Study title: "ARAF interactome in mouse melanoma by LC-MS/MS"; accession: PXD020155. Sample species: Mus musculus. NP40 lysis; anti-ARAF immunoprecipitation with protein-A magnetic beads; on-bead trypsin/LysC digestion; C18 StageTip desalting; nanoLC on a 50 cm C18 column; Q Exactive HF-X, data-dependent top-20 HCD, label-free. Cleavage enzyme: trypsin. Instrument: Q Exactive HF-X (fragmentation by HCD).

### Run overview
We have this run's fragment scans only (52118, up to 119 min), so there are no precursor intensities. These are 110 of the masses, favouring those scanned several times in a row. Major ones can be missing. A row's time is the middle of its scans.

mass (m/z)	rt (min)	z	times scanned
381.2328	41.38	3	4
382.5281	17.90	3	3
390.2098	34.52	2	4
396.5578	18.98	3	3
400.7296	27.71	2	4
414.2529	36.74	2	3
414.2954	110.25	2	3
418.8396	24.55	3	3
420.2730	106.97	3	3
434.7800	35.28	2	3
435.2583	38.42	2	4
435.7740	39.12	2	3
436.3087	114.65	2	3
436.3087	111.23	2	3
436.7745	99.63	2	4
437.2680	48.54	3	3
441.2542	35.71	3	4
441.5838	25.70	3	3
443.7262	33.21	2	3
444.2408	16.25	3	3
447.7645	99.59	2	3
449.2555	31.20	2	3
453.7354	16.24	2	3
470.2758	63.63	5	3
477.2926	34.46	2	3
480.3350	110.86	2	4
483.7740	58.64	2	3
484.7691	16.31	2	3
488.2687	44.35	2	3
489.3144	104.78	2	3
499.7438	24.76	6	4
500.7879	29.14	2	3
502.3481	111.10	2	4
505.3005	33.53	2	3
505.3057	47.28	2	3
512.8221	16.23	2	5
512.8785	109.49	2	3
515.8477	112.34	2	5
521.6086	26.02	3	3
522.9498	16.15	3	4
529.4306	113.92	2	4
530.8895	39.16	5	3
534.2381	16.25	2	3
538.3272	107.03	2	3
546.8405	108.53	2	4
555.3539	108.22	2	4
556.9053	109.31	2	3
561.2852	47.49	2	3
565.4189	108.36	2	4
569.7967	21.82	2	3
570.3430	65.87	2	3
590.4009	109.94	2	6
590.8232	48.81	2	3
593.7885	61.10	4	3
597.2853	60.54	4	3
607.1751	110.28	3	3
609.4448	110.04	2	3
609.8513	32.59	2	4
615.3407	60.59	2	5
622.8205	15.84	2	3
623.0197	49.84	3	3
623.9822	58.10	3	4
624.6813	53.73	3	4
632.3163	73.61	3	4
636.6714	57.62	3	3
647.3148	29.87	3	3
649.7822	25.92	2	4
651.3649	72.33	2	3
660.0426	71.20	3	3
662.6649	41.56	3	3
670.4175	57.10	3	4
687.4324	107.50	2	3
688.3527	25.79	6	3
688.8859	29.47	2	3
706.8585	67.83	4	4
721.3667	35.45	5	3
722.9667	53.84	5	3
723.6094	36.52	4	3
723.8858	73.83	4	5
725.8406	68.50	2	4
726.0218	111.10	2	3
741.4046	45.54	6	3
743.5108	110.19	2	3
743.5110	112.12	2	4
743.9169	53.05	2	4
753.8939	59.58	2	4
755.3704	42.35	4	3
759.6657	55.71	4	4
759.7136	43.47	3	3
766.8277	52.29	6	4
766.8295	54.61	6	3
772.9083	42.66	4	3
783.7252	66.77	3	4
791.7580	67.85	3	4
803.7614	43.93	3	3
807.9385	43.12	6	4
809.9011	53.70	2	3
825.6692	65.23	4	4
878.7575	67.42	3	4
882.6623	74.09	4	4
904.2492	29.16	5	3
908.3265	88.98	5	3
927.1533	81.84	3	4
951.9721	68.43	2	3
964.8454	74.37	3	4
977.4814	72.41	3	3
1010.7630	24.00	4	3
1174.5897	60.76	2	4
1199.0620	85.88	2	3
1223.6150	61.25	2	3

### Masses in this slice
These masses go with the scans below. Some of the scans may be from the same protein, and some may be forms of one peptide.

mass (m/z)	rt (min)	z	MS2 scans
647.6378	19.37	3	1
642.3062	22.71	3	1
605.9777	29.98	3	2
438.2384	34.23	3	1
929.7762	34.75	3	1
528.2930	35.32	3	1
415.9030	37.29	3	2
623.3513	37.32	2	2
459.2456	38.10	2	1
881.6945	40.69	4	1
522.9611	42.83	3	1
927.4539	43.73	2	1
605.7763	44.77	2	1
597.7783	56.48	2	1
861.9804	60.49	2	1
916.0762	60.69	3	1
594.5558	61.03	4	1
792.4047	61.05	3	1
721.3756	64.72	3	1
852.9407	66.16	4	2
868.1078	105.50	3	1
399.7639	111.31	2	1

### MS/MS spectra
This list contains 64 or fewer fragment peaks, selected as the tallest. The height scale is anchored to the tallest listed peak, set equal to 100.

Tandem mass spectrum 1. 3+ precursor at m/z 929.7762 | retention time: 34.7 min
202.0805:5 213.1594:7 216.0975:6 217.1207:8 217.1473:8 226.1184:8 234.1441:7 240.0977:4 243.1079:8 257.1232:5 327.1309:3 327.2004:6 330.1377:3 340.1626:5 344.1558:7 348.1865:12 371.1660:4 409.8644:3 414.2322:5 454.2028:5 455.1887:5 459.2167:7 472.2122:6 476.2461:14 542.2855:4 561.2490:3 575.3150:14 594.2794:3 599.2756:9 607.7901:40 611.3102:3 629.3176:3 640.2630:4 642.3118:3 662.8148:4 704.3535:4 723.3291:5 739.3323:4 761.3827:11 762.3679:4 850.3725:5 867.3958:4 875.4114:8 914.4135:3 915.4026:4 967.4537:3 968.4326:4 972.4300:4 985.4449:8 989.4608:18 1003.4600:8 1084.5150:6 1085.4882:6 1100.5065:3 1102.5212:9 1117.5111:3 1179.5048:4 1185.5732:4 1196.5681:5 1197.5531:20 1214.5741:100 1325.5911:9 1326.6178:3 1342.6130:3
Explained peaks: y2 +SK at 234.1441 | y3 +N at 348.1865 | y4 +Q at 476.2461 | y5 +V at 575.3150 | y6 +E at 704.3535 | y7 +G at 761.3827 | y8 +N at 875.4114 | y9 +N at 989.4608 | y10 +Q at 1117.5111 | y11 +P at 1214.5741 | y11++ at 607.7901 | y12 +Q at 1342.6130 | b2 +VL at 213.1594 | b3 +N at 327.2004 | b4 +S at 414.2322 | b5 +Q at 542.2855 | b6 +S at 629.3176 | b10 at 1003.4600 | b11 +V at 1102.5212 | y2-NH3 at 217.1207 | y4-NH3 at 459.2167 | y9-NH3 at 972.4300 | y10-NH3 at 1100.5065 | y11-H2O at 1196.5681 | y11-NH3 at 1197.5531 | y11-NH3++ at 599.2756 | y12-NH3 at 1325.5911 | y12-H2O++ at 662.8148 | b6-H2O at 611.3102 | b9-H2O at 914.4135 | b9-NH3 at 915.4026 | b10-H2O at 985.4449 | b11-H2O at 1084.5150 | b11-NH3 at 1085.4882 | b12-H2O at 1185.5732 | int(NS) at 202.0805 | int(SQ) at 216.0975 | int(QP) at 226.1184 | int(NQ) at 243.1079 | int(QQ) at 257.1232 | int(NSQ) at 330.1377 | int(PQN) at 340.1626 | int(TNQ) at 344.1558 | int(NQQ) at 371.1660 | int(PQNN) at 454.2028 | int(TNQQ) at 472.2122 | int(PQNNGE) at 640.2630
Best hit: VLNSQSESSAVTNQQPQNNGEVQNSK
Certainty: firm, 99%
Other possibilities: none
Source protein: Trinucleotide repeat-containing gene 6A protein (Tnrc6a, Q3UHK8)

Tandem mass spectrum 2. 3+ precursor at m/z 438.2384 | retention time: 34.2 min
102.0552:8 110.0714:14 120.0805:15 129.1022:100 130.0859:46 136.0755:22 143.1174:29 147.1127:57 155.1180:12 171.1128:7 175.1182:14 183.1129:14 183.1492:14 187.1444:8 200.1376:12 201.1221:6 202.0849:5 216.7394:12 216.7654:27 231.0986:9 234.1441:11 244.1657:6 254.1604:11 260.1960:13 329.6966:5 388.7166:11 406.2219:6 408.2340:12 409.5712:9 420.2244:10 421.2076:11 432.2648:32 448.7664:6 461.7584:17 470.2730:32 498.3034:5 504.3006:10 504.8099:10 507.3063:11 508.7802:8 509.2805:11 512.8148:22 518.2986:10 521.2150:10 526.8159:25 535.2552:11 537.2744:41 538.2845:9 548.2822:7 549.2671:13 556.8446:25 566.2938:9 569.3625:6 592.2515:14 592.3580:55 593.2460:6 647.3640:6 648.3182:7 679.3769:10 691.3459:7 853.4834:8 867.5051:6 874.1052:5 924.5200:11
Explained peaks: y1 +K at 147.1127 | y2 +S at 234.1441 | y5 +QGF at 566.2938 | y6 +L at 679.3769 | y7++ +P at 388.7166 | b2 +RP at 254.1604 | b4 +PG at 408.2340 | b5 +E at 537.2744 | y1-H2O at 129.1022 | y1-NH3 at 130.0859 | y4-H2O at 420.2244 | y4-NH3 at 421.2076 | y5-H2O at 548.2822 | y5-NH3 at 549.2671 | a5 at 509.2805 | imm(E) at 102.0552 | imm(F) at 120.0805
Best hit: RPPGEPLQGFSK
Certainty: firm, 99%
Other possibilities: none
Source protein: Mex3 RNA binding family member A (Mex3a, G3UYU0)

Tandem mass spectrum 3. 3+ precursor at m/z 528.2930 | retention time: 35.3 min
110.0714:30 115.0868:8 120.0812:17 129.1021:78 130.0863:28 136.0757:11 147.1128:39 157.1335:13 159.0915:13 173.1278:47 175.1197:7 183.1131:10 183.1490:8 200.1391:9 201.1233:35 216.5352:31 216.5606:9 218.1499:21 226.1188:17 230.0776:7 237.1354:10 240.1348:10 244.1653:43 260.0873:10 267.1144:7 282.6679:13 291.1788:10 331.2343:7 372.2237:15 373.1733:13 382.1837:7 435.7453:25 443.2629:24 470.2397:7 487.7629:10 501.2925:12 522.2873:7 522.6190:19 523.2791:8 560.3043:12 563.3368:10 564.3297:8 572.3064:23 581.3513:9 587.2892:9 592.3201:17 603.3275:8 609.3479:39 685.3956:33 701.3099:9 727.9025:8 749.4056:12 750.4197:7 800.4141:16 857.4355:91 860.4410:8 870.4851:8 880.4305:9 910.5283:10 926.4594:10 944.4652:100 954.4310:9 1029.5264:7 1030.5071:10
Explained peaks: y1 +K at 147.1128 | y4 +IRM(+15.99) at 563.3368 | y5 +W at 749.4056 | y7++ +PQ at 487.7629 | y11++ at 727.9025 | b5 at 609.3479 | y1-H2O at 129.1021 | y1-NH3 at 130.0863 | y6-NH3 at 860.4410 | y7-CH4SO at 910.5283 | b3-NH3 at 382.1837 | b5-NH3 at 592.3201 | a5 at 581.3513 | p-H2O+++ at 522.2873 | p-NH3+++ at 522.6190 | imm(W) at 159.0915
Best hit: QNRPIPQWIRM(+15.99)K
Certainty: good, 90%
Other possibilities: none
Source protein: Large ribosomal subunit protein eL39 (Rpl39, P62892)
Another precursor seems to contribute: LSGDLEAGAPK [z=2] - b2 at 201.1233 | y2 at 244.1653 | y4 at 372.2237 | b4 at 373.1733 | y5 at 443.2629 | y6 at 572.3064 | y8 at 800.4141 | y9 at 857.4355 | y10 at 944.4652

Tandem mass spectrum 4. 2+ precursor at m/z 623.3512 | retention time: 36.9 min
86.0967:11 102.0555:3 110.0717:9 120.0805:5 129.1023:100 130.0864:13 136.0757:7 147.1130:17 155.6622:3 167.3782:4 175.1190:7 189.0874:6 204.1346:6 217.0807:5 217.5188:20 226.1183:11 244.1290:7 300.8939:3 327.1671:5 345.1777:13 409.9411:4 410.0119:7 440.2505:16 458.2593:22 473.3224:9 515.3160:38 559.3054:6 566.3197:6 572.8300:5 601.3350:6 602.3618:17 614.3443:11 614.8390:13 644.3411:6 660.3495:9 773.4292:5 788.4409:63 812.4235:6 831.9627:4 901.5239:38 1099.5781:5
Explained peaks: y1 +K at 147.1130 | y2 +G at 204.1346 | y4 +RL at 473.3224 | y5 +E at 602.3618 | y6 +W at 788.4409 | y7 +L at 901.5239 | y8++ +K at 515.3160 | y9++ +D at 572.8300 | b2 +TD at 217.0807 | b3 +K at 345.1777 | b4 +L at 458.2593 | b5 +W at 644.3411 | b9 at 1099.5781 | y1-H2O at 129.1023 | y1-NH3 at 130.0864 | b3-H2O at 327.1671 | b4-H2O at 440.2505 | a2 at 189.0874 | p-H2O++ at 614.3443 | p-NH3++ at 614.8390 | int(DK) at 244.1290 | imm(L/I) at 86.0967 | imm(E) at 102.0555
Best hit: TDKLWERLGK
Certainty: firm, 99%
Other possibilities: none
Source protein: ATP-dependent RNA helicase DDX1 (Ddx1, Q91VR5)

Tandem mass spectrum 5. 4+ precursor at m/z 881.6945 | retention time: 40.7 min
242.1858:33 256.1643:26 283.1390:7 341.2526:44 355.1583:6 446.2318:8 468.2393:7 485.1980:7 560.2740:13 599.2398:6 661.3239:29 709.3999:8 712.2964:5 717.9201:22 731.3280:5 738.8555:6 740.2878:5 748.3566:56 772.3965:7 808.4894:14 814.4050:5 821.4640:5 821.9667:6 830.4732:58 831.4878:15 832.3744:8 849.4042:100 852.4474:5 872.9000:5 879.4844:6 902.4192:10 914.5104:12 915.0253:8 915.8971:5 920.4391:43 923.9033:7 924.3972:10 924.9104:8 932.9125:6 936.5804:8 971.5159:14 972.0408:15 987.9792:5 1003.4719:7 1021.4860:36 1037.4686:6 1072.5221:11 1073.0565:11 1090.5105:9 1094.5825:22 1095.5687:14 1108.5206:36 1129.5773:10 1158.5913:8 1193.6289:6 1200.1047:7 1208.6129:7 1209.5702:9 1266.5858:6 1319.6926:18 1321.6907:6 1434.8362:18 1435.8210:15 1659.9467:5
Explained peaks: y4 at 446.2318 | y5 +N at 560.2740 | y6 +T at 661.3239 | y7 +S at 748.3566 | y8 +T at 849.4042 | y9 +A at 920.4391 | y10 +T at 1021.4860 | y11 +S at 1108.5206 | y12 +T at 1209.5702 | y13 +G at 1266.5858 | y19++ at 932.9125 | b2 +IK at 242.1858 | b3 +V at 341.2526 | b7 at 808.4894 | b8 +K at 936.5804 | b13 at 1434.8362 | b13++ at 717.9201 | b15 +PQ at 1659.9467 | b15++ at 830.4732 | b17++ +PA at 914.5104 | b21++ at 1129.5773 | b22+++ +G at 772.3965 | b23++ +T at 1208.6129 | y7-NH3 at 731.3280 | y8-NH3 at 832.3744 | y9-H2O at 902.4192 | y10-H2O at 1003.4719 | y11-H2O at 1090.5105 | y19-H2O++ at 923.9033 | y19-NH3++ at 924.3972 | b13-NH3++ at 709.3999 | b15-H2O++ at 821.4640 | b15-NH3++ at 821.9667 | b23-NH3++ at 1200.1047 | int(PAN) at 283.1390 | int(PEQ) at 355.1583 | int(PANSD) at 485.1980 | int(PANSDN) at 599.2398
Best hit: IKVPEQIKPSVSQPQPANSDNGTSTATSTNNNAK
Certainty: firm, 99%
Other possibilities: none
Source protein: Trinucleotide repeat-containing gene 6A protein (Tnrc6a, Q3UHK8)

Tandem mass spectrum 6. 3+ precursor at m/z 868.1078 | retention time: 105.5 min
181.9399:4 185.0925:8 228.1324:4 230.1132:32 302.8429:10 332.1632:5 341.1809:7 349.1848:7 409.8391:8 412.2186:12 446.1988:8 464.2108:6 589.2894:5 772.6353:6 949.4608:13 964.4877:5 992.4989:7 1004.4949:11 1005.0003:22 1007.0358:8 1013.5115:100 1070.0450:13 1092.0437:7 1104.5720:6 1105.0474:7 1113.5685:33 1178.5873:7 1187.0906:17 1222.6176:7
Explained peaks: y5 at 589.2894 | y17++ at 1013.5115 | y18++ +I at 1070.0450 | y19++ +S at 1113.5685 | y20++ +F at 1187.0906 | y21++ +A at 1222.6176 | b3 +TGA at 230.1132 | b5 +FS at 464.2108 | y17-H2O++ at 1004.4949 | y17-NH3++ at 1005.0003 | y19-H2O++ at 1104.5720 | y19-NH3++ at 1105.0474 | y20-NH3++ at 1178.5873 | b5-H2O at 446.1988
Best hit: TGAFSIPVIQIVYETLKDQQEGK, carrying a calcium ion in place of two protons (+37.947 Da) at an undetermined site
Certainty: tentative, 40%
Other possibilities: none
Source protein: ATP-dependent RNA helicase DDX1 (Ddx1, Q91VR5), if the peptide is right

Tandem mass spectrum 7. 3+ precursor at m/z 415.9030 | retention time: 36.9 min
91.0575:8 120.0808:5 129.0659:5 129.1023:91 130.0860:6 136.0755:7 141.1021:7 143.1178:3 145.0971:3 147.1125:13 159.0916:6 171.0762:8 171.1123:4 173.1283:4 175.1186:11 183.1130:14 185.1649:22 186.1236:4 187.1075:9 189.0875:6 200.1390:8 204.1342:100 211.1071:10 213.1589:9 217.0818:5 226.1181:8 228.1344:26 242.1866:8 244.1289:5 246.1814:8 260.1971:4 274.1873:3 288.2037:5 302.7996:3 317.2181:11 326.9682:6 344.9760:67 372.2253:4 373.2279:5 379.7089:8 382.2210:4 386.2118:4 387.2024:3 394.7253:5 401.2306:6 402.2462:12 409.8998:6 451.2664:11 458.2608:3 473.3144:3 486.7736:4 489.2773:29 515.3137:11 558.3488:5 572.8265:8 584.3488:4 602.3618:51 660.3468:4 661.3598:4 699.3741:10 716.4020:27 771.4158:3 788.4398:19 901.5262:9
Same neutral mass as scan 4, in a different charge state and at about the same time. The peaks in common include that scan's y1, y2, y4, y5, y6, y7, y8++ and y9++.
Explained peaks: y1 +K at 147.1125 | y2 +G at 204.1342 | y3 +L at 317.2181 | y4 +R at 473.3144 | y5 +E at 602.3618 | y6 +W at 788.4398 | y6++ at 394.7253 | y7 +L at 901.5262 | y7++ at 451.2664 | y8++ +K at 515.3137 | y9++ +D at 572.8265 | y9+++ at 382.2210 | b2 +TD at 217.0818 | b4 +KL at 458.2608 | y1-H2O at 129.1023 | y1-NH3 at 130.0860 | y2-H2O at 186.1236 | y2-NH3 at 187.1075 | y5-H2O at 584.3488 | y6-NH3 at 771.4158 | y6-NH3++ at 386.2118 | a2 at 189.0875 | p-H2O+++ at 409.8998 | imm(W) at 159.0916
Best hit: TDKLWERLGK
Certainty: firm, 99%
Other possibilities: none
Source protein: ATP-dependent RNA helicase DDX1 (Ddx1, Q91VR5)

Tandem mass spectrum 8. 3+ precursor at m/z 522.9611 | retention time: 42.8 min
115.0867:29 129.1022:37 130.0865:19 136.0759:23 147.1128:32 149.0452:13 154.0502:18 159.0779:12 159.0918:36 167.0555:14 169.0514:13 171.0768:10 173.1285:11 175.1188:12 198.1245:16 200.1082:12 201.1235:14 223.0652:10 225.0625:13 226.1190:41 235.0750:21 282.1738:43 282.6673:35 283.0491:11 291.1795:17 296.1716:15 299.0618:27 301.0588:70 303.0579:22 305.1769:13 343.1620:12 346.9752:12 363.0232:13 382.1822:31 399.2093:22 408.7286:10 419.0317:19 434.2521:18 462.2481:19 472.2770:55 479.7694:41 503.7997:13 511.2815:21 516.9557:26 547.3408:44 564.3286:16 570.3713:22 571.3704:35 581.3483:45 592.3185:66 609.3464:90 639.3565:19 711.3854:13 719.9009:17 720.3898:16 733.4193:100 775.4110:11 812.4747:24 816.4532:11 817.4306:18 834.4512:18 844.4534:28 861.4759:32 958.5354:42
Against scan 3, this peptide measures about 16.00 Da lighter. Recurring here: scan 3's b5 and y1. Shifted by that mass, divided by the ion's charge: that scan's y4 to 547.3408, y5 to 733.4193, y7++ to 479.7694, y11++ to 719.9009.
Explained peaks: y1 +K at 147.1128 | y3 +RM at 434.2521 | y4 +I at 547.3408 | y5 +W at 733.4193 | y6 +Q at 861.4759 | y7 +P at 958.5354 | y7++ at 479.7694 | y11++ at 719.9009 | b3 +QNR at 399.2093 | b3++ at 200.1082 | b5 +PI at 609.3464 | b5++ at 305.1769 | b7 +PQ at 834.4512 | y1-H2O at 129.1022 | y1-NH3 at 130.0865 | y6-NH3 at 844.4534 | y11-NH3++ at 711.3854 | b3-NH3 at 382.1822 | b5-NH3 at 592.3185 | b5-H2O++ at 296.1716 | b7-H2O at 816.4532 | b7-NH3 at 817.4306 | b7-H2O++ at 408.7286 | a5 at 581.3483 | p-H2O+++ at 516.9557 | int(PQ-CO) at 198.1245 | int(PQ) at 226.1190 | imm(W) at 159.0918
Best hit: QNRPIPQWIRMK
Certainty: firm, 99%
Other possibilities: none
Source protein: Large ribosomal subunit protein eL39 (Rpl39, P62892)

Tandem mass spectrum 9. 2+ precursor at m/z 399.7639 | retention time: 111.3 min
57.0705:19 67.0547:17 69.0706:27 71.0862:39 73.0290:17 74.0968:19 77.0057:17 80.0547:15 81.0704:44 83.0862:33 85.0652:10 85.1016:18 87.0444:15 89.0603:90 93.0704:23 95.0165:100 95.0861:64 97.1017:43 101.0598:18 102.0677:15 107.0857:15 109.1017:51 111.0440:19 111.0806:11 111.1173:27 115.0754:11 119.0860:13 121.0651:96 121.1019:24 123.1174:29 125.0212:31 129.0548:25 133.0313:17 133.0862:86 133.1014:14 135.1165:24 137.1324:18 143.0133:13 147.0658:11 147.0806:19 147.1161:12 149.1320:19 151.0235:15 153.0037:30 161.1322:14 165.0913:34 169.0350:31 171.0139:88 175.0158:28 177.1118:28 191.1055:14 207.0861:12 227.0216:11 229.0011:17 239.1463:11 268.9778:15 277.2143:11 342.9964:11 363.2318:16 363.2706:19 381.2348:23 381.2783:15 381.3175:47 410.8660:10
Explained peaks: none
Best hit: no reliable match

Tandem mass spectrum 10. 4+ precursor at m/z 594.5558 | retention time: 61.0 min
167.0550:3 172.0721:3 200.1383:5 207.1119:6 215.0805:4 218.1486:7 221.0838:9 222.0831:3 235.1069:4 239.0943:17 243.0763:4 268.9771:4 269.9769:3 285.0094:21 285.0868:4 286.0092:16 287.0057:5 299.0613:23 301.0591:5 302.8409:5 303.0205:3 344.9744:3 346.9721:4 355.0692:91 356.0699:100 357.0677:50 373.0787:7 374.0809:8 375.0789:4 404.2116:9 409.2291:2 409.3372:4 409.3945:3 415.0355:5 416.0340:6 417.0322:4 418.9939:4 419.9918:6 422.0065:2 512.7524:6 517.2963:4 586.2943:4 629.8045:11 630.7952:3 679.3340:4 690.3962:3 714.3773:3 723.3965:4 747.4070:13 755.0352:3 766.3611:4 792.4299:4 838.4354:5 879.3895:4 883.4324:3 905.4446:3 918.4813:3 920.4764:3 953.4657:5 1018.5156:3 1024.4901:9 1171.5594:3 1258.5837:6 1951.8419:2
Explained peaks: y6 at 723.3965 | y7 +D at 838.4354 | y8 +D at 953.4657 | y9 +A at 1024.4901 | y9++ at 512.7524 | y10 +F at 1171.5594 | y10++ at 586.2943 | y11 +S at 1258.5837 | y11++ at 629.8045 | y12++ +V at 679.3340 | y14++ +SS at 766.3611 | b6 at 690.3962 | b7 +G at 747.4070 | b10 +PSS at 1018.5156
Best hit: LGSRLYGPSSVSFADDFVRSSK
Certainty: good, 90%
Other possibilities: none
Source protein: Serpin H1 (Serpinh1, P19324)

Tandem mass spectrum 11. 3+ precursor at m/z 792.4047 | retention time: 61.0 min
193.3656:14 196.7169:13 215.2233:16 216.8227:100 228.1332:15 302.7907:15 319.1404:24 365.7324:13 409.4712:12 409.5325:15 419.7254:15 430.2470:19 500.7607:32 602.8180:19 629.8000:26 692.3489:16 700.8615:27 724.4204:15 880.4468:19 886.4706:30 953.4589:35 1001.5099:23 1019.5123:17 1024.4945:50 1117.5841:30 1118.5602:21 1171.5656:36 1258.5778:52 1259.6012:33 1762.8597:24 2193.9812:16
Same neutral mass as scan 10, at another charge and at about the same time. Shared peaks include scan 10's y8, y9, y10, y11 and y11++.
Explained peaks: y7++ at 419.7254 | y8 +D at 953.4589 | y9 +A at 1024.4945 | y10 +F at 1171.5656 | y11 +S at 1258.5778 | y11++ at 629.8000 | b11 at 1117.5841 | b12++ +S at 602.8180 | b10-NH3 at 1001.5099 | b10-H2O++ at 500.7607 | b19-NH3++ at 1019.5123
Best hit: LGSRLYGPSSVSFADDFVRSSK
Certainty: tentative, 60%
Other possibilities: none
Source protein: Serpin H1 (Serpinh1, P19324), if the peptide is right

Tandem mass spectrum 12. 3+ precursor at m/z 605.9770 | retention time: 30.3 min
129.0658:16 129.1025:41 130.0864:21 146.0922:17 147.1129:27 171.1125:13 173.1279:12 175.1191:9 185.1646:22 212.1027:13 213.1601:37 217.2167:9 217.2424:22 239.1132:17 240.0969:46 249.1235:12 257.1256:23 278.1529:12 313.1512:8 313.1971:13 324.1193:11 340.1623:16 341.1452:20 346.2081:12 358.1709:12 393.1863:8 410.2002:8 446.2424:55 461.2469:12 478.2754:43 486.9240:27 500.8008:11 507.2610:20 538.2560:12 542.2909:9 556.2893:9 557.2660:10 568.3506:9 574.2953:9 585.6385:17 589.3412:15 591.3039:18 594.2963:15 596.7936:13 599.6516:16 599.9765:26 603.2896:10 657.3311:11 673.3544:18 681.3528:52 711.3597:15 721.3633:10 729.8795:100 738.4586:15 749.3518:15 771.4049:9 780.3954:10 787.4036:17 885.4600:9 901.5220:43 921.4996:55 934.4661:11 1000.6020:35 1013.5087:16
Explained peaks: y1 +K at 147.1129 | y2 +M at 278.1529 | y4 +PA at 446.2424 | y5 +Q at 574.2953 | y6 +H at 711.3597 | y8 +PL at 921.4996 | y8++ at 461.2469 | y12++ at 681.3528 | y13++ +P at 729.8795 | y13+++ at 486.9240 | y14++ +T at 780.3954 | b2 +QQ at 257.1256 | b3 +T at 358.1709 | y1-H2O at 129.1025 | y1-NH3 at 130.0864 | y5-NH3 at 557.2660 | y13-NH3++ at 721.3633 | y14-H2O++ at 771.4049 | b2-H2O at 239.1132 | b2-NH3 at 240.0969 | b3-H2O at 340.1623 | b3-NH3 at 341.1452 | b7-H2O at 749.3518 | p-H2O+++ at 599.9765 | int(PSQ) at 313.1512 | int(PPSQ) at 410.2002
Best hit: QQTPPSQQPLHQPAMK
Certainty: firm, 99%
Other possibilities: none
Source protein: Trinucleotide repeat-containing gene 6A protein (Tnrc6a, Q3UHK8)

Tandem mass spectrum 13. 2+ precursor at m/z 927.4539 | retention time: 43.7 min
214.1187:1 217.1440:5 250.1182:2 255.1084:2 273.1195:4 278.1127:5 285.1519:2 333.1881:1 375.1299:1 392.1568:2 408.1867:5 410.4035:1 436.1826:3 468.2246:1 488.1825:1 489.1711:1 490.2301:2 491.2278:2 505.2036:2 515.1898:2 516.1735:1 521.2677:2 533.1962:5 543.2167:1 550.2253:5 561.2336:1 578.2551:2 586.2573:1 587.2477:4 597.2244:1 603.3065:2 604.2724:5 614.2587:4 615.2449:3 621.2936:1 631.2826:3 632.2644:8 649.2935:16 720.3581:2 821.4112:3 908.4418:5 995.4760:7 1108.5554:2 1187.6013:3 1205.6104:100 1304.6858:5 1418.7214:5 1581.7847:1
Explained peaks: y3 +SAR at 333.1881 | y5 +ST at 521.2677 | y7 +AQ at 720.3581 | y8 +T at 821.4112 | y9 +S at 908.4418 | y10 +S at 995.4760 | y11 +L at 1108.5554 | y12 +P at 1205.6104 | y12++ at 603.3065 | y13 +V at 1304.6858 | y14 +N at 1418.7214 | y15 +Y at 1581.7847 | b3 +ASN at 273.1195 | b4 +Y at 436.1826 | b5 +N at 550.2253 | b6 +V at 649.2935 | y12-H2O at 1187.6013 | b3-H2O at 255.1084 | b5-NH3 at 533.1962 | b6-H2O at 631.2826 | b6-NH3 at 632.2644 | a4 at 408.1867 | int(NV) at 214.1187 | int(NY-CO) at 250.1182 | int(NY) at 278.1127 | int(NYN) at 392.1568 | int(NYNV) at 491.2278
Best hit: ASNYNVPLSSTAQSTSAR
Certainty: firm, 99%
Other possibilities: none
Source protein: Trinucleotide repeat-containing gene 6A protein (Tnrc6a, Q3UHK8)

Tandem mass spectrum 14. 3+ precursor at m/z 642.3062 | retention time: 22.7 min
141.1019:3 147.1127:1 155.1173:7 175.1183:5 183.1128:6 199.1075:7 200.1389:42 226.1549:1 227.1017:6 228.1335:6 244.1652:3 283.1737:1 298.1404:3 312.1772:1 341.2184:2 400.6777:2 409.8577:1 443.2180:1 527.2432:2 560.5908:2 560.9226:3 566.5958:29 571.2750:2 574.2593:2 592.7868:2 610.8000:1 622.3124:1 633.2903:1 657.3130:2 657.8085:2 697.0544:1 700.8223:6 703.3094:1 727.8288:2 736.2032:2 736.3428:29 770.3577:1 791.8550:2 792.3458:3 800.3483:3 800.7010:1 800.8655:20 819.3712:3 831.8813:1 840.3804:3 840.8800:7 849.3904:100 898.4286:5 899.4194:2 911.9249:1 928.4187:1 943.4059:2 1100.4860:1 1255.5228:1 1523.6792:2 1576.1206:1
Explained peaks: y1 +R at 175.1183 | y2 +H at 312.1772 | y3 +M at 443.2180 | y4 +Q at 571.2750 | y7 +QQA at 898.4286 | y9 +SD at 1100.4860 | y11++ +GR at 657.3130 | y12++ +S at 700.8223 | y13++ +A at 736.3428 | y14++ +E at 800.8655 | y15++ +P at 849.3904 | y15+++ at 566.5958 | b2 +NI at 228.1335 | y13-NH3++ at 727.8288 | y14-H2O++ at 791.8550 | y14-NH3++ at 792.3458 | y15-H2O++ at 840.3804 | y15-NH3++ at 840.8800 | b12-H2O++ at 633.2903 | a2 at 200.1389 | int(PE-CO) at 199.1075 | int(PE) at 227.1017 | int(PEA) at 298.1404 | y11++ isotope at 657.8085
Best hit: NIPEASGRSDQQAQMHR
Certainty: firm, 99%
Other possibilities: none
Source protein: Trinucleotide repeat-containing gene 6A protein (Tnrc6a, Q3UHK8)

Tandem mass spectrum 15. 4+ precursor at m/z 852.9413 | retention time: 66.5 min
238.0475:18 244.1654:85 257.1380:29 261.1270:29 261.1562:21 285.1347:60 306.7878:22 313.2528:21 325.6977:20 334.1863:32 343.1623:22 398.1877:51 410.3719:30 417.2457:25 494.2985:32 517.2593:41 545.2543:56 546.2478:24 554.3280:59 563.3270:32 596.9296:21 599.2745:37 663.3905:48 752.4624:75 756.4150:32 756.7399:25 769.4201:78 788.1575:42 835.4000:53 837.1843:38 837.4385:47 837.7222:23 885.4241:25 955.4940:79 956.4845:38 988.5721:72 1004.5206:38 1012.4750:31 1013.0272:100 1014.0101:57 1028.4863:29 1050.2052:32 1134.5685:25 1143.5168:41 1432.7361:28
Explained peaks: y2 +PK at 244.1654 | y5 +PVN at 554.3280 | y7 +VV at 752.4624 | y9 +HV at 988.5721 | y10++ +H at 563.3270 | y12++ +TV at 663.3905 | y14++ +PD at 769.4201 | y19++ at 1013.0272 | y26++ at 1432.7361 | y26+++ at 955.4940 | y27+++ +F at 1004.5206 | y28+++ +H at 1050.2052 | b2 +IM(+15.99) at 261.1270 | b3 +H at 398.1877 | b4 +F at 545.2543 | b8 at 1028.4863 | b9 +D at 1143.5168 | b3-CH4SO at 334.1863 | a4 at 517.2593 | int(HF-CO) at 257.1380 | int(HF) at 285.1347
Best hit: IM(+15.99)HFPTWVDLKGEDSVPDTVHHVVVPVNPK
Certainty: good, 90%
Other possibilities: none
Source protein: ATP-dependent RNA helicase DDX1 (Ddx1, Q91VR5)

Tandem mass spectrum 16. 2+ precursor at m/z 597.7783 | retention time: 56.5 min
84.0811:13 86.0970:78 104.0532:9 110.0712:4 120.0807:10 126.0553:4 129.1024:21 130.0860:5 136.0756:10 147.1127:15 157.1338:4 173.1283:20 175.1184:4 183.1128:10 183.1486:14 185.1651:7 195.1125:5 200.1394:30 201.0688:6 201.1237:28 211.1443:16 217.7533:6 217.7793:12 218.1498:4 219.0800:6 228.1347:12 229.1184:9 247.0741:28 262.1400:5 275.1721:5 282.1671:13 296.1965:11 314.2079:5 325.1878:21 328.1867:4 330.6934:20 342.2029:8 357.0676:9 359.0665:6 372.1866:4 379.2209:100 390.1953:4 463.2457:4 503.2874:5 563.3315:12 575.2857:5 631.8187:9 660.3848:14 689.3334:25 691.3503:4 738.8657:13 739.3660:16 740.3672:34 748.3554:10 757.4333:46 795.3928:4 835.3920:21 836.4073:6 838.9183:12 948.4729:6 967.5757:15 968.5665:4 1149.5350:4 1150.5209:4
Explained peaks: y1 +K at 147.1127 | y2 +D at 262.1400 | y3 +Q at 390.1953 | y4 +L at 503.2874 | y6 +GM at 691.3503 | y7 +G at 748.3554 | y8 +S at 835.3920 | y9 +L at 948.4729 | b2 +MD at 247.0741 | y1-H2O at 129.1024 | y1-NH3 at 130.0860 | y3-H2O at 372.1866 | a2 at 219.0800 | imm(K-NH3) at 84.0811 | imm(L/I) at 86.0970 | imm(M) at 104.0532
Best hit: MDLSGGMLQDK
Certainty: firm, 99%
Other possibilities: none
Source protein: Trinucleotide repeat-containing gene 6A protein (Tnrc6a, Q3UHK8)
Another precursor seems to contribute: NLPLPPPPPPR [z=2] - y1 at 175.1184 | b2 at 228.1347 | b3 at 325.1878 | y5 at 563.3315 | y6 at 660.3848 | y7 at 757.4333 | y9 at 967.5757

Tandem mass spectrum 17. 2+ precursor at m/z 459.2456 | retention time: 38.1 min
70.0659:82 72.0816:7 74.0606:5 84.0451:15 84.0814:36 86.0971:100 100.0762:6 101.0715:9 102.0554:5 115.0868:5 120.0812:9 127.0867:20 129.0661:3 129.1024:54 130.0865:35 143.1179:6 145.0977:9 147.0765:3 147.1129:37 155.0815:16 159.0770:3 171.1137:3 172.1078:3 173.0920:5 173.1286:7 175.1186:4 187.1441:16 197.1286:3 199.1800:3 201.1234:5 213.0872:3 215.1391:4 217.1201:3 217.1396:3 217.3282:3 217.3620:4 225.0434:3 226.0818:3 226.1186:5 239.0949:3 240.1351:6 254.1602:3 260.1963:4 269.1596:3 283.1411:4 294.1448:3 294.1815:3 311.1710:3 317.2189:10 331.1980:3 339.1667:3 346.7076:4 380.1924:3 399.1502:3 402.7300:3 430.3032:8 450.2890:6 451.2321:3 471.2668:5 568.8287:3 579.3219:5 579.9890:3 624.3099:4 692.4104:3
Explained peaks: y1 +K at 147.1129 | y2 +F at 294.1815 | y4 +ER at 579.3219 | y5 +L at 692.4104 | y5++ at 346.7076 | b2 +(-17.03)-QN at 226.0818 | b3 +L at 339.1667 | b5 +ER at 624.3099 | y1-H2O at 129.1024 | y1-NH3 at 130.0865 | a1 at 84.0451 | a3 at 311.1710 | imm(K-NH3) at 84.0814 | imm(L/I) at 86.0971 | imm(Q) at 101.0715 | imm(E) at 102.0554 | imm(F) at 120.0812
Best hit: (-17.03)-QNLERFK
Certainty: good, 95%
Other possibilities: none
Source protein: ATP-dependent RNA helicase DDX1 (Ddx1, Q91VR5)

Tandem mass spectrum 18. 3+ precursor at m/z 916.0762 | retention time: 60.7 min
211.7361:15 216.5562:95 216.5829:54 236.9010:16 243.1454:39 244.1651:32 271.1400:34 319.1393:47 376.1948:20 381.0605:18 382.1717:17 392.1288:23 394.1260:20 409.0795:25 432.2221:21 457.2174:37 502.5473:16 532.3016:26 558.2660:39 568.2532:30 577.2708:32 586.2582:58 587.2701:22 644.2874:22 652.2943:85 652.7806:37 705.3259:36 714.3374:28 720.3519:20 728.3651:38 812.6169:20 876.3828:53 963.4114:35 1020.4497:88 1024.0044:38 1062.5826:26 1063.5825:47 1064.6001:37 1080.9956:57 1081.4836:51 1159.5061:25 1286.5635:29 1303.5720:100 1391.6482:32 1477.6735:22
Explained peaks: y4 at 376.1948 | y6 +NS at 577.2708 | y8 +GA at 705.3259 | y10 +GN at 876.3828 | y11 +S at 963.4114 | y12 +G at 1020.4497 | y14 +PW at 1303.5720 | y14++ at 652.2943 | y23++ at 1080.9956 | b4 at 271.1400 | b5 +W at 457.2174 | b6 +E at 586.2582 | y14-NH3 at 1286.5635 | b6-H2O at 568.2532 | a4 at 243.1454 | a6 at 558.2660
Best hit: GGGVWEPGTVNSQSSPWGSGNGANSGGSR
Certainty: good, 90%
Other possibilities: none
Source protein: Trinucleotide repeat-containing gene 6A protein (Tnrc6a, Q3UHK8)

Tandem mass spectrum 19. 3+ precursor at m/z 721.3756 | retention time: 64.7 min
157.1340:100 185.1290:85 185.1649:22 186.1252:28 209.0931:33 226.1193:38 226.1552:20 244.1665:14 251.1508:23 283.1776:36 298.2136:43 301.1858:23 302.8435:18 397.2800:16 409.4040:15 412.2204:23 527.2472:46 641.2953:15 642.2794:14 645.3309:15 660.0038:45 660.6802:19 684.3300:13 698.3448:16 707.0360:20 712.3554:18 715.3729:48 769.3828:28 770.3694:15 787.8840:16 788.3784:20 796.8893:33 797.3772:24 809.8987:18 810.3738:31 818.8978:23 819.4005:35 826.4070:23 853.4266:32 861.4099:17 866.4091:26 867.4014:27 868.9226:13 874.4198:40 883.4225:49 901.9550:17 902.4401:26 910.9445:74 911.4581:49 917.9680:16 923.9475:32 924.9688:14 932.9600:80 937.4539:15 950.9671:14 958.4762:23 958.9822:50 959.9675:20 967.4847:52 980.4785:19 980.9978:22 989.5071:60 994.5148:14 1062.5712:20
Explained peaks: y13++ at 770.3694 | y14++ +P at 818.8978 | y15++ +E at 883.4225 | y16++ +V at 932.9600 | y17++ +I at 989.5071 | y17+++ at 660.0038 | b2 +AL at 185.1290 | b3 +I at 298.2136 | b4 +V at 397.2800 | b14++ at 788.3784 | b16++ +LN at 901.9550 | b17++ +N at 958.9822 | y14-H2O++ at 809.8987 | y14-NH3++ at 810.3738 | y15-H2O++ at 874.4198 | y16-H2O++ at 923.9475 | y17-H2O++ at 980.4785 | y17-NH3++ at 980.9978 | a2 at 157.1340 | p-H2O+++ at 715.3729 | y14++ isotope at 819.4005
Best hit: ALIVEPSRELAEQTLNNVK, carrying a calcium ion in place of two protons (+37.947 Da) at an undetermined site
Certainty: tentative, 40%
Other possibilities: none
Source protein: ATP-dependent RNA helicase DDX1 (Ddx1, Q91VR5), if the peptide is right

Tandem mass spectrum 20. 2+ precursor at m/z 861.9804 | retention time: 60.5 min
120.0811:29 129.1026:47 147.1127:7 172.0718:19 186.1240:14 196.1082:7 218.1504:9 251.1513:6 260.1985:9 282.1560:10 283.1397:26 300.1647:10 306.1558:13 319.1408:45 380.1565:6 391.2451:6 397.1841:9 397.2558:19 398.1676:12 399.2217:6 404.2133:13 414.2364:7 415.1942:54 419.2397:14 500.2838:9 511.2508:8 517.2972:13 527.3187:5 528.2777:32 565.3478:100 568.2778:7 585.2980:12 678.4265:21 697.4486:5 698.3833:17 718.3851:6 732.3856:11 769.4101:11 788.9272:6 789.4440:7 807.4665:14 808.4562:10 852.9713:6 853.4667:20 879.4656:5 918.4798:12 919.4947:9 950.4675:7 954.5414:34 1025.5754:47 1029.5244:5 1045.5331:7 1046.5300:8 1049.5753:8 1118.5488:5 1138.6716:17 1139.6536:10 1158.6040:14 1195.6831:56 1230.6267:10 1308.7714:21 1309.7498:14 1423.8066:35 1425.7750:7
Explained peaks: y1 +K at 147.1127 | y2 +I at 260.1985 | y3 +H at 397.2558 | y5 +PA at 565.3478 | y6 +I at 678.4265 | y7 +E at 807.4665 | y8 +F at 954.5414 | y9 +A at 1025.5754 | y10 +L at 1138.6716 | y11 +G at 1195.6831 | y12 +L at 1308.7714 | y13 +D at 1423.8066 | b2 +NG at 172.0718 | b3 +K at 300.1647 | b4 +D at 415.1942 | b5 +L at 528.2777 | b6 +G at 585.2980 | b7 +L at 698.3833 | b8 +A at 769.4101 | b10 +FE at 1045.5331 | b11 +I at 1158.6040 | b14++ +PAH at 732.3856 | b15++ +I at 788.9272 | y1-H2O at 129.1026 | b3-H2O at 282.1560 | b3-NH3 at 283.1397 | b4-H2O at 397.1841 | b4-NH3 at 398.1676 | b5-NH3 at 511.2508 | b6-NH3 at 568.2778 | a5 at 500.2838 | p-H2O++ at 852.9713 | p-NH3++ at 853.4667 | int(GK) at 186.1240 | int(HI) at 251.1513 | int(PAH) at 306.1558 | int(DLGL) at 399.2217 | int(GKDL) at 414.2364 | int(IPAH) at 419.2397 | imm(F) at 120.0811 | b10 isotope at 1046.5300
Best hit: NGKDLGLAFEIPAHIK
Certainty: firm, 99%
Other possibilities: none
Source protein: ATP-dependent RNA helicase DDX1 (Ddx1, Q91VR5)

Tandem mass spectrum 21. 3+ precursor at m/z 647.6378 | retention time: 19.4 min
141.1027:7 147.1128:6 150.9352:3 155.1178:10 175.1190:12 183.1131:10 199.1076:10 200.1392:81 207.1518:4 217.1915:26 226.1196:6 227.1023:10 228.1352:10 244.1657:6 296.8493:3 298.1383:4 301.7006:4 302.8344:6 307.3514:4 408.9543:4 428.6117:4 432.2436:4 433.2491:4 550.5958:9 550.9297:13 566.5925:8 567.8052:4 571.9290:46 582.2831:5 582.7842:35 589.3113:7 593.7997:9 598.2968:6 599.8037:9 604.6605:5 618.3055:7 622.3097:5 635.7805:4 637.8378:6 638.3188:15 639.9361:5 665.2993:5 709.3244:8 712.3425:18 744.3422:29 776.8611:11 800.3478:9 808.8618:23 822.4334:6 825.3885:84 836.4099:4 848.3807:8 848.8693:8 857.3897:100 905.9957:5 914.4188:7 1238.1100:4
Against scan 14, this peptide measures about 15.99 Da heavier. Recurring here: that scan's b2 and y1. Shifted by that mass, divided by the ion's charge: that scan's y7 to 914.4188, y11++ to 665.2993, y13++ to 744.3422, y14++ to 808.8618, y15++ to 857.3897.
Explained peaks: y1 +R at 175.1190 | y7 at 914.4188 | y11++ at 665.2993 | y13++ +AS at 744.3422 | y14++ +E at 808.8618 | y15++ +P at 857.3897 | y15+++ at 571.9290 | b2 +NI at 228.1352 | y13-CH4SO++ at 712.3425 | y14-CH4SO++ at 776.8611 | y14-NH3++ at 800.3478 | y15-CH4SO++ at 825.3885 | y15-H2O++ at 848.3807 | y15-NH3++ at 848.8693 | a2 at 200.1392 | int(PEA) at 298.1383 | int(PEASGR) at 598.2968
Best hit: NIPEASGRSDQQAQM(+15.99)HR
Certainty: good, 90%
Other possibilities: none
Source protein: Trinucleotide repeat-containing gene 6A protein (Tnrc6a, Q3UHK8)

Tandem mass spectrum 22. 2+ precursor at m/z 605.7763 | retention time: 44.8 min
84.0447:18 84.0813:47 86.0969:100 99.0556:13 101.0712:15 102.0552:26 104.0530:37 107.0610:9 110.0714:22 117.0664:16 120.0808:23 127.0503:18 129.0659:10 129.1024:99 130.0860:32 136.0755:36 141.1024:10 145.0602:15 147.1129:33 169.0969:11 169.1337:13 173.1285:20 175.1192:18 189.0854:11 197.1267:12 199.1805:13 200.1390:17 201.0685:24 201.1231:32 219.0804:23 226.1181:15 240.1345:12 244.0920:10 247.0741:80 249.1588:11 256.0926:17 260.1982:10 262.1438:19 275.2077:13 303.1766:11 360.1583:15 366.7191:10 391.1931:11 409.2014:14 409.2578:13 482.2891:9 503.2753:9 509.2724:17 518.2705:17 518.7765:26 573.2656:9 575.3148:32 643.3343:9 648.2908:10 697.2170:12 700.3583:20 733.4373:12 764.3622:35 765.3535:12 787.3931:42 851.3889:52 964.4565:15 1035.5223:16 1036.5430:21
Against scan 16, the neutral mass is about 16.00 Da heavier. Recurring here: that scan's b2, y1, y2 and y4. Shifted by that mass: that scan's y7 to 764.3622, y8 to 851.3889.
Explained peaks: y1 +K at 147.1129 | y2 +D at 262.1438 | y4 +LQ at 503.2753 | y7 +GGM(+15.99) at 764.3622 | y8 +S at 851.3889 | b2 +MD at 247.0741 | b3 +L at 360.1583 | y1-H2O at 129.1024 | y1-NH3 at 130.0860 | y7-CH4SO at 700.3583 | y8-CH4SO at 787.3931 | a2 at 219.0804 | imm(Q-NH3) at 84.0447 | imm(K-NH3) at 84.0813 | imm(L/I) at 86.0969 | imm(Q) at 101.0712 | imm(M) at 104.0530
Best hit: MDLSGGM(+15.99)LQDK
Certainty: firm, 99%
Other possibilities: none
Source protein: Trinucleotide repeat-containing gene 6A protein (Tnrc6a, Q3UHK8)

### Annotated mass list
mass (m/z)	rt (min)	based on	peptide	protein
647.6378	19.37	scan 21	NIPEASGRSDQQAQM(+15.99)HR	Tnrc6a
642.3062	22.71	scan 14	NIPEASGRSDQQAQMHR	Tnrc6a
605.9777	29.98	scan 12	QQTPPSQQPLHQPAMK	Tnrc6a
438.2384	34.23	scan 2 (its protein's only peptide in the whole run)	RPPGEPLQGFSK	Mex3a (rests on one peptide)
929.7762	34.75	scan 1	VLNSQSESSAVTNQQPQNNGEVQNSK	Tnrc6a
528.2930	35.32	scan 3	QNRPIPQWIRM(+15.99)K	Rpl39
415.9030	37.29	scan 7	TDKLWERLGK	Ddx1
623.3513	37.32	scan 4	TDKLWERLGK	Ddx1
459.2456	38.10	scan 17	(-17.03)-QNLERFK	Ddx1
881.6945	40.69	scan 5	IKVPEQIKPSVSQPQPANSDNGTSTATSTNNNAK	Tnrc6a
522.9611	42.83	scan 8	QNRPIPQWIRMK	Rpl39
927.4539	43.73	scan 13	ASNYNVPLSSTAQSTSAR	Tnrc6a
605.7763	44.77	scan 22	MDLSGGM(+15.99)LQDK	Tnrc6a
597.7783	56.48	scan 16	MDLSGGMLQDK	Tnrc6a
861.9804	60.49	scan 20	NGKDLGLAFEIPAHIK	Ddx1
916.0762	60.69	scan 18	GGGVWEPGTVNSQSSPWGSGNGANSGGSR	Tnrc6a
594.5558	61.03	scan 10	LGSRLYGPSSVSFADDFVRSSK	Serpinh1
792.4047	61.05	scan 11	LGSRLYGPSSVSFADDFVRSSK (uncertain)	Serpinh1, if the peptide is right
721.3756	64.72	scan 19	ALIVEPSRELAEQTLNNVK + a calcium ion in place of two protons (+37.947 Da) (site open) (only a guess)	Ddx1, if the peptide is right
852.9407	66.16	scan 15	IM(+15.99)HFPTWVDLKGEDSVPDTVHHVVVPVNPK	Ddx1
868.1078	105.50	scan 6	TGAFSIPVIQIVYETLKDQQEGK, carrying a calcium ion in place of two protons (+37.947 Da) at an undetermined site (only a guess)	Ddx1, if the peptide is right
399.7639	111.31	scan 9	no label	-

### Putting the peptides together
- Scans 1, 5, 12, 13, 14, 16, 18, 21 and 22: 7 peptides of Trinucleotide repeat-containing gene 6A protein (Tnrc6a, Q3UHK8). These scans cover residues 53-86, 154-179, 555-583, 1010-1026, 1212-1222, 1404-1419 and 1613-1630 of its 1896 residues.
- Scans 4, 7, 15, 17 and 20: 4 peptides of ATP-dependent RNA helicase DDX1 (Ddx1, Q91VR5). These scans cover residues 208-223, 422-461 and 556-562 of its 740 residues. Scans 6 and 19 may belong here too.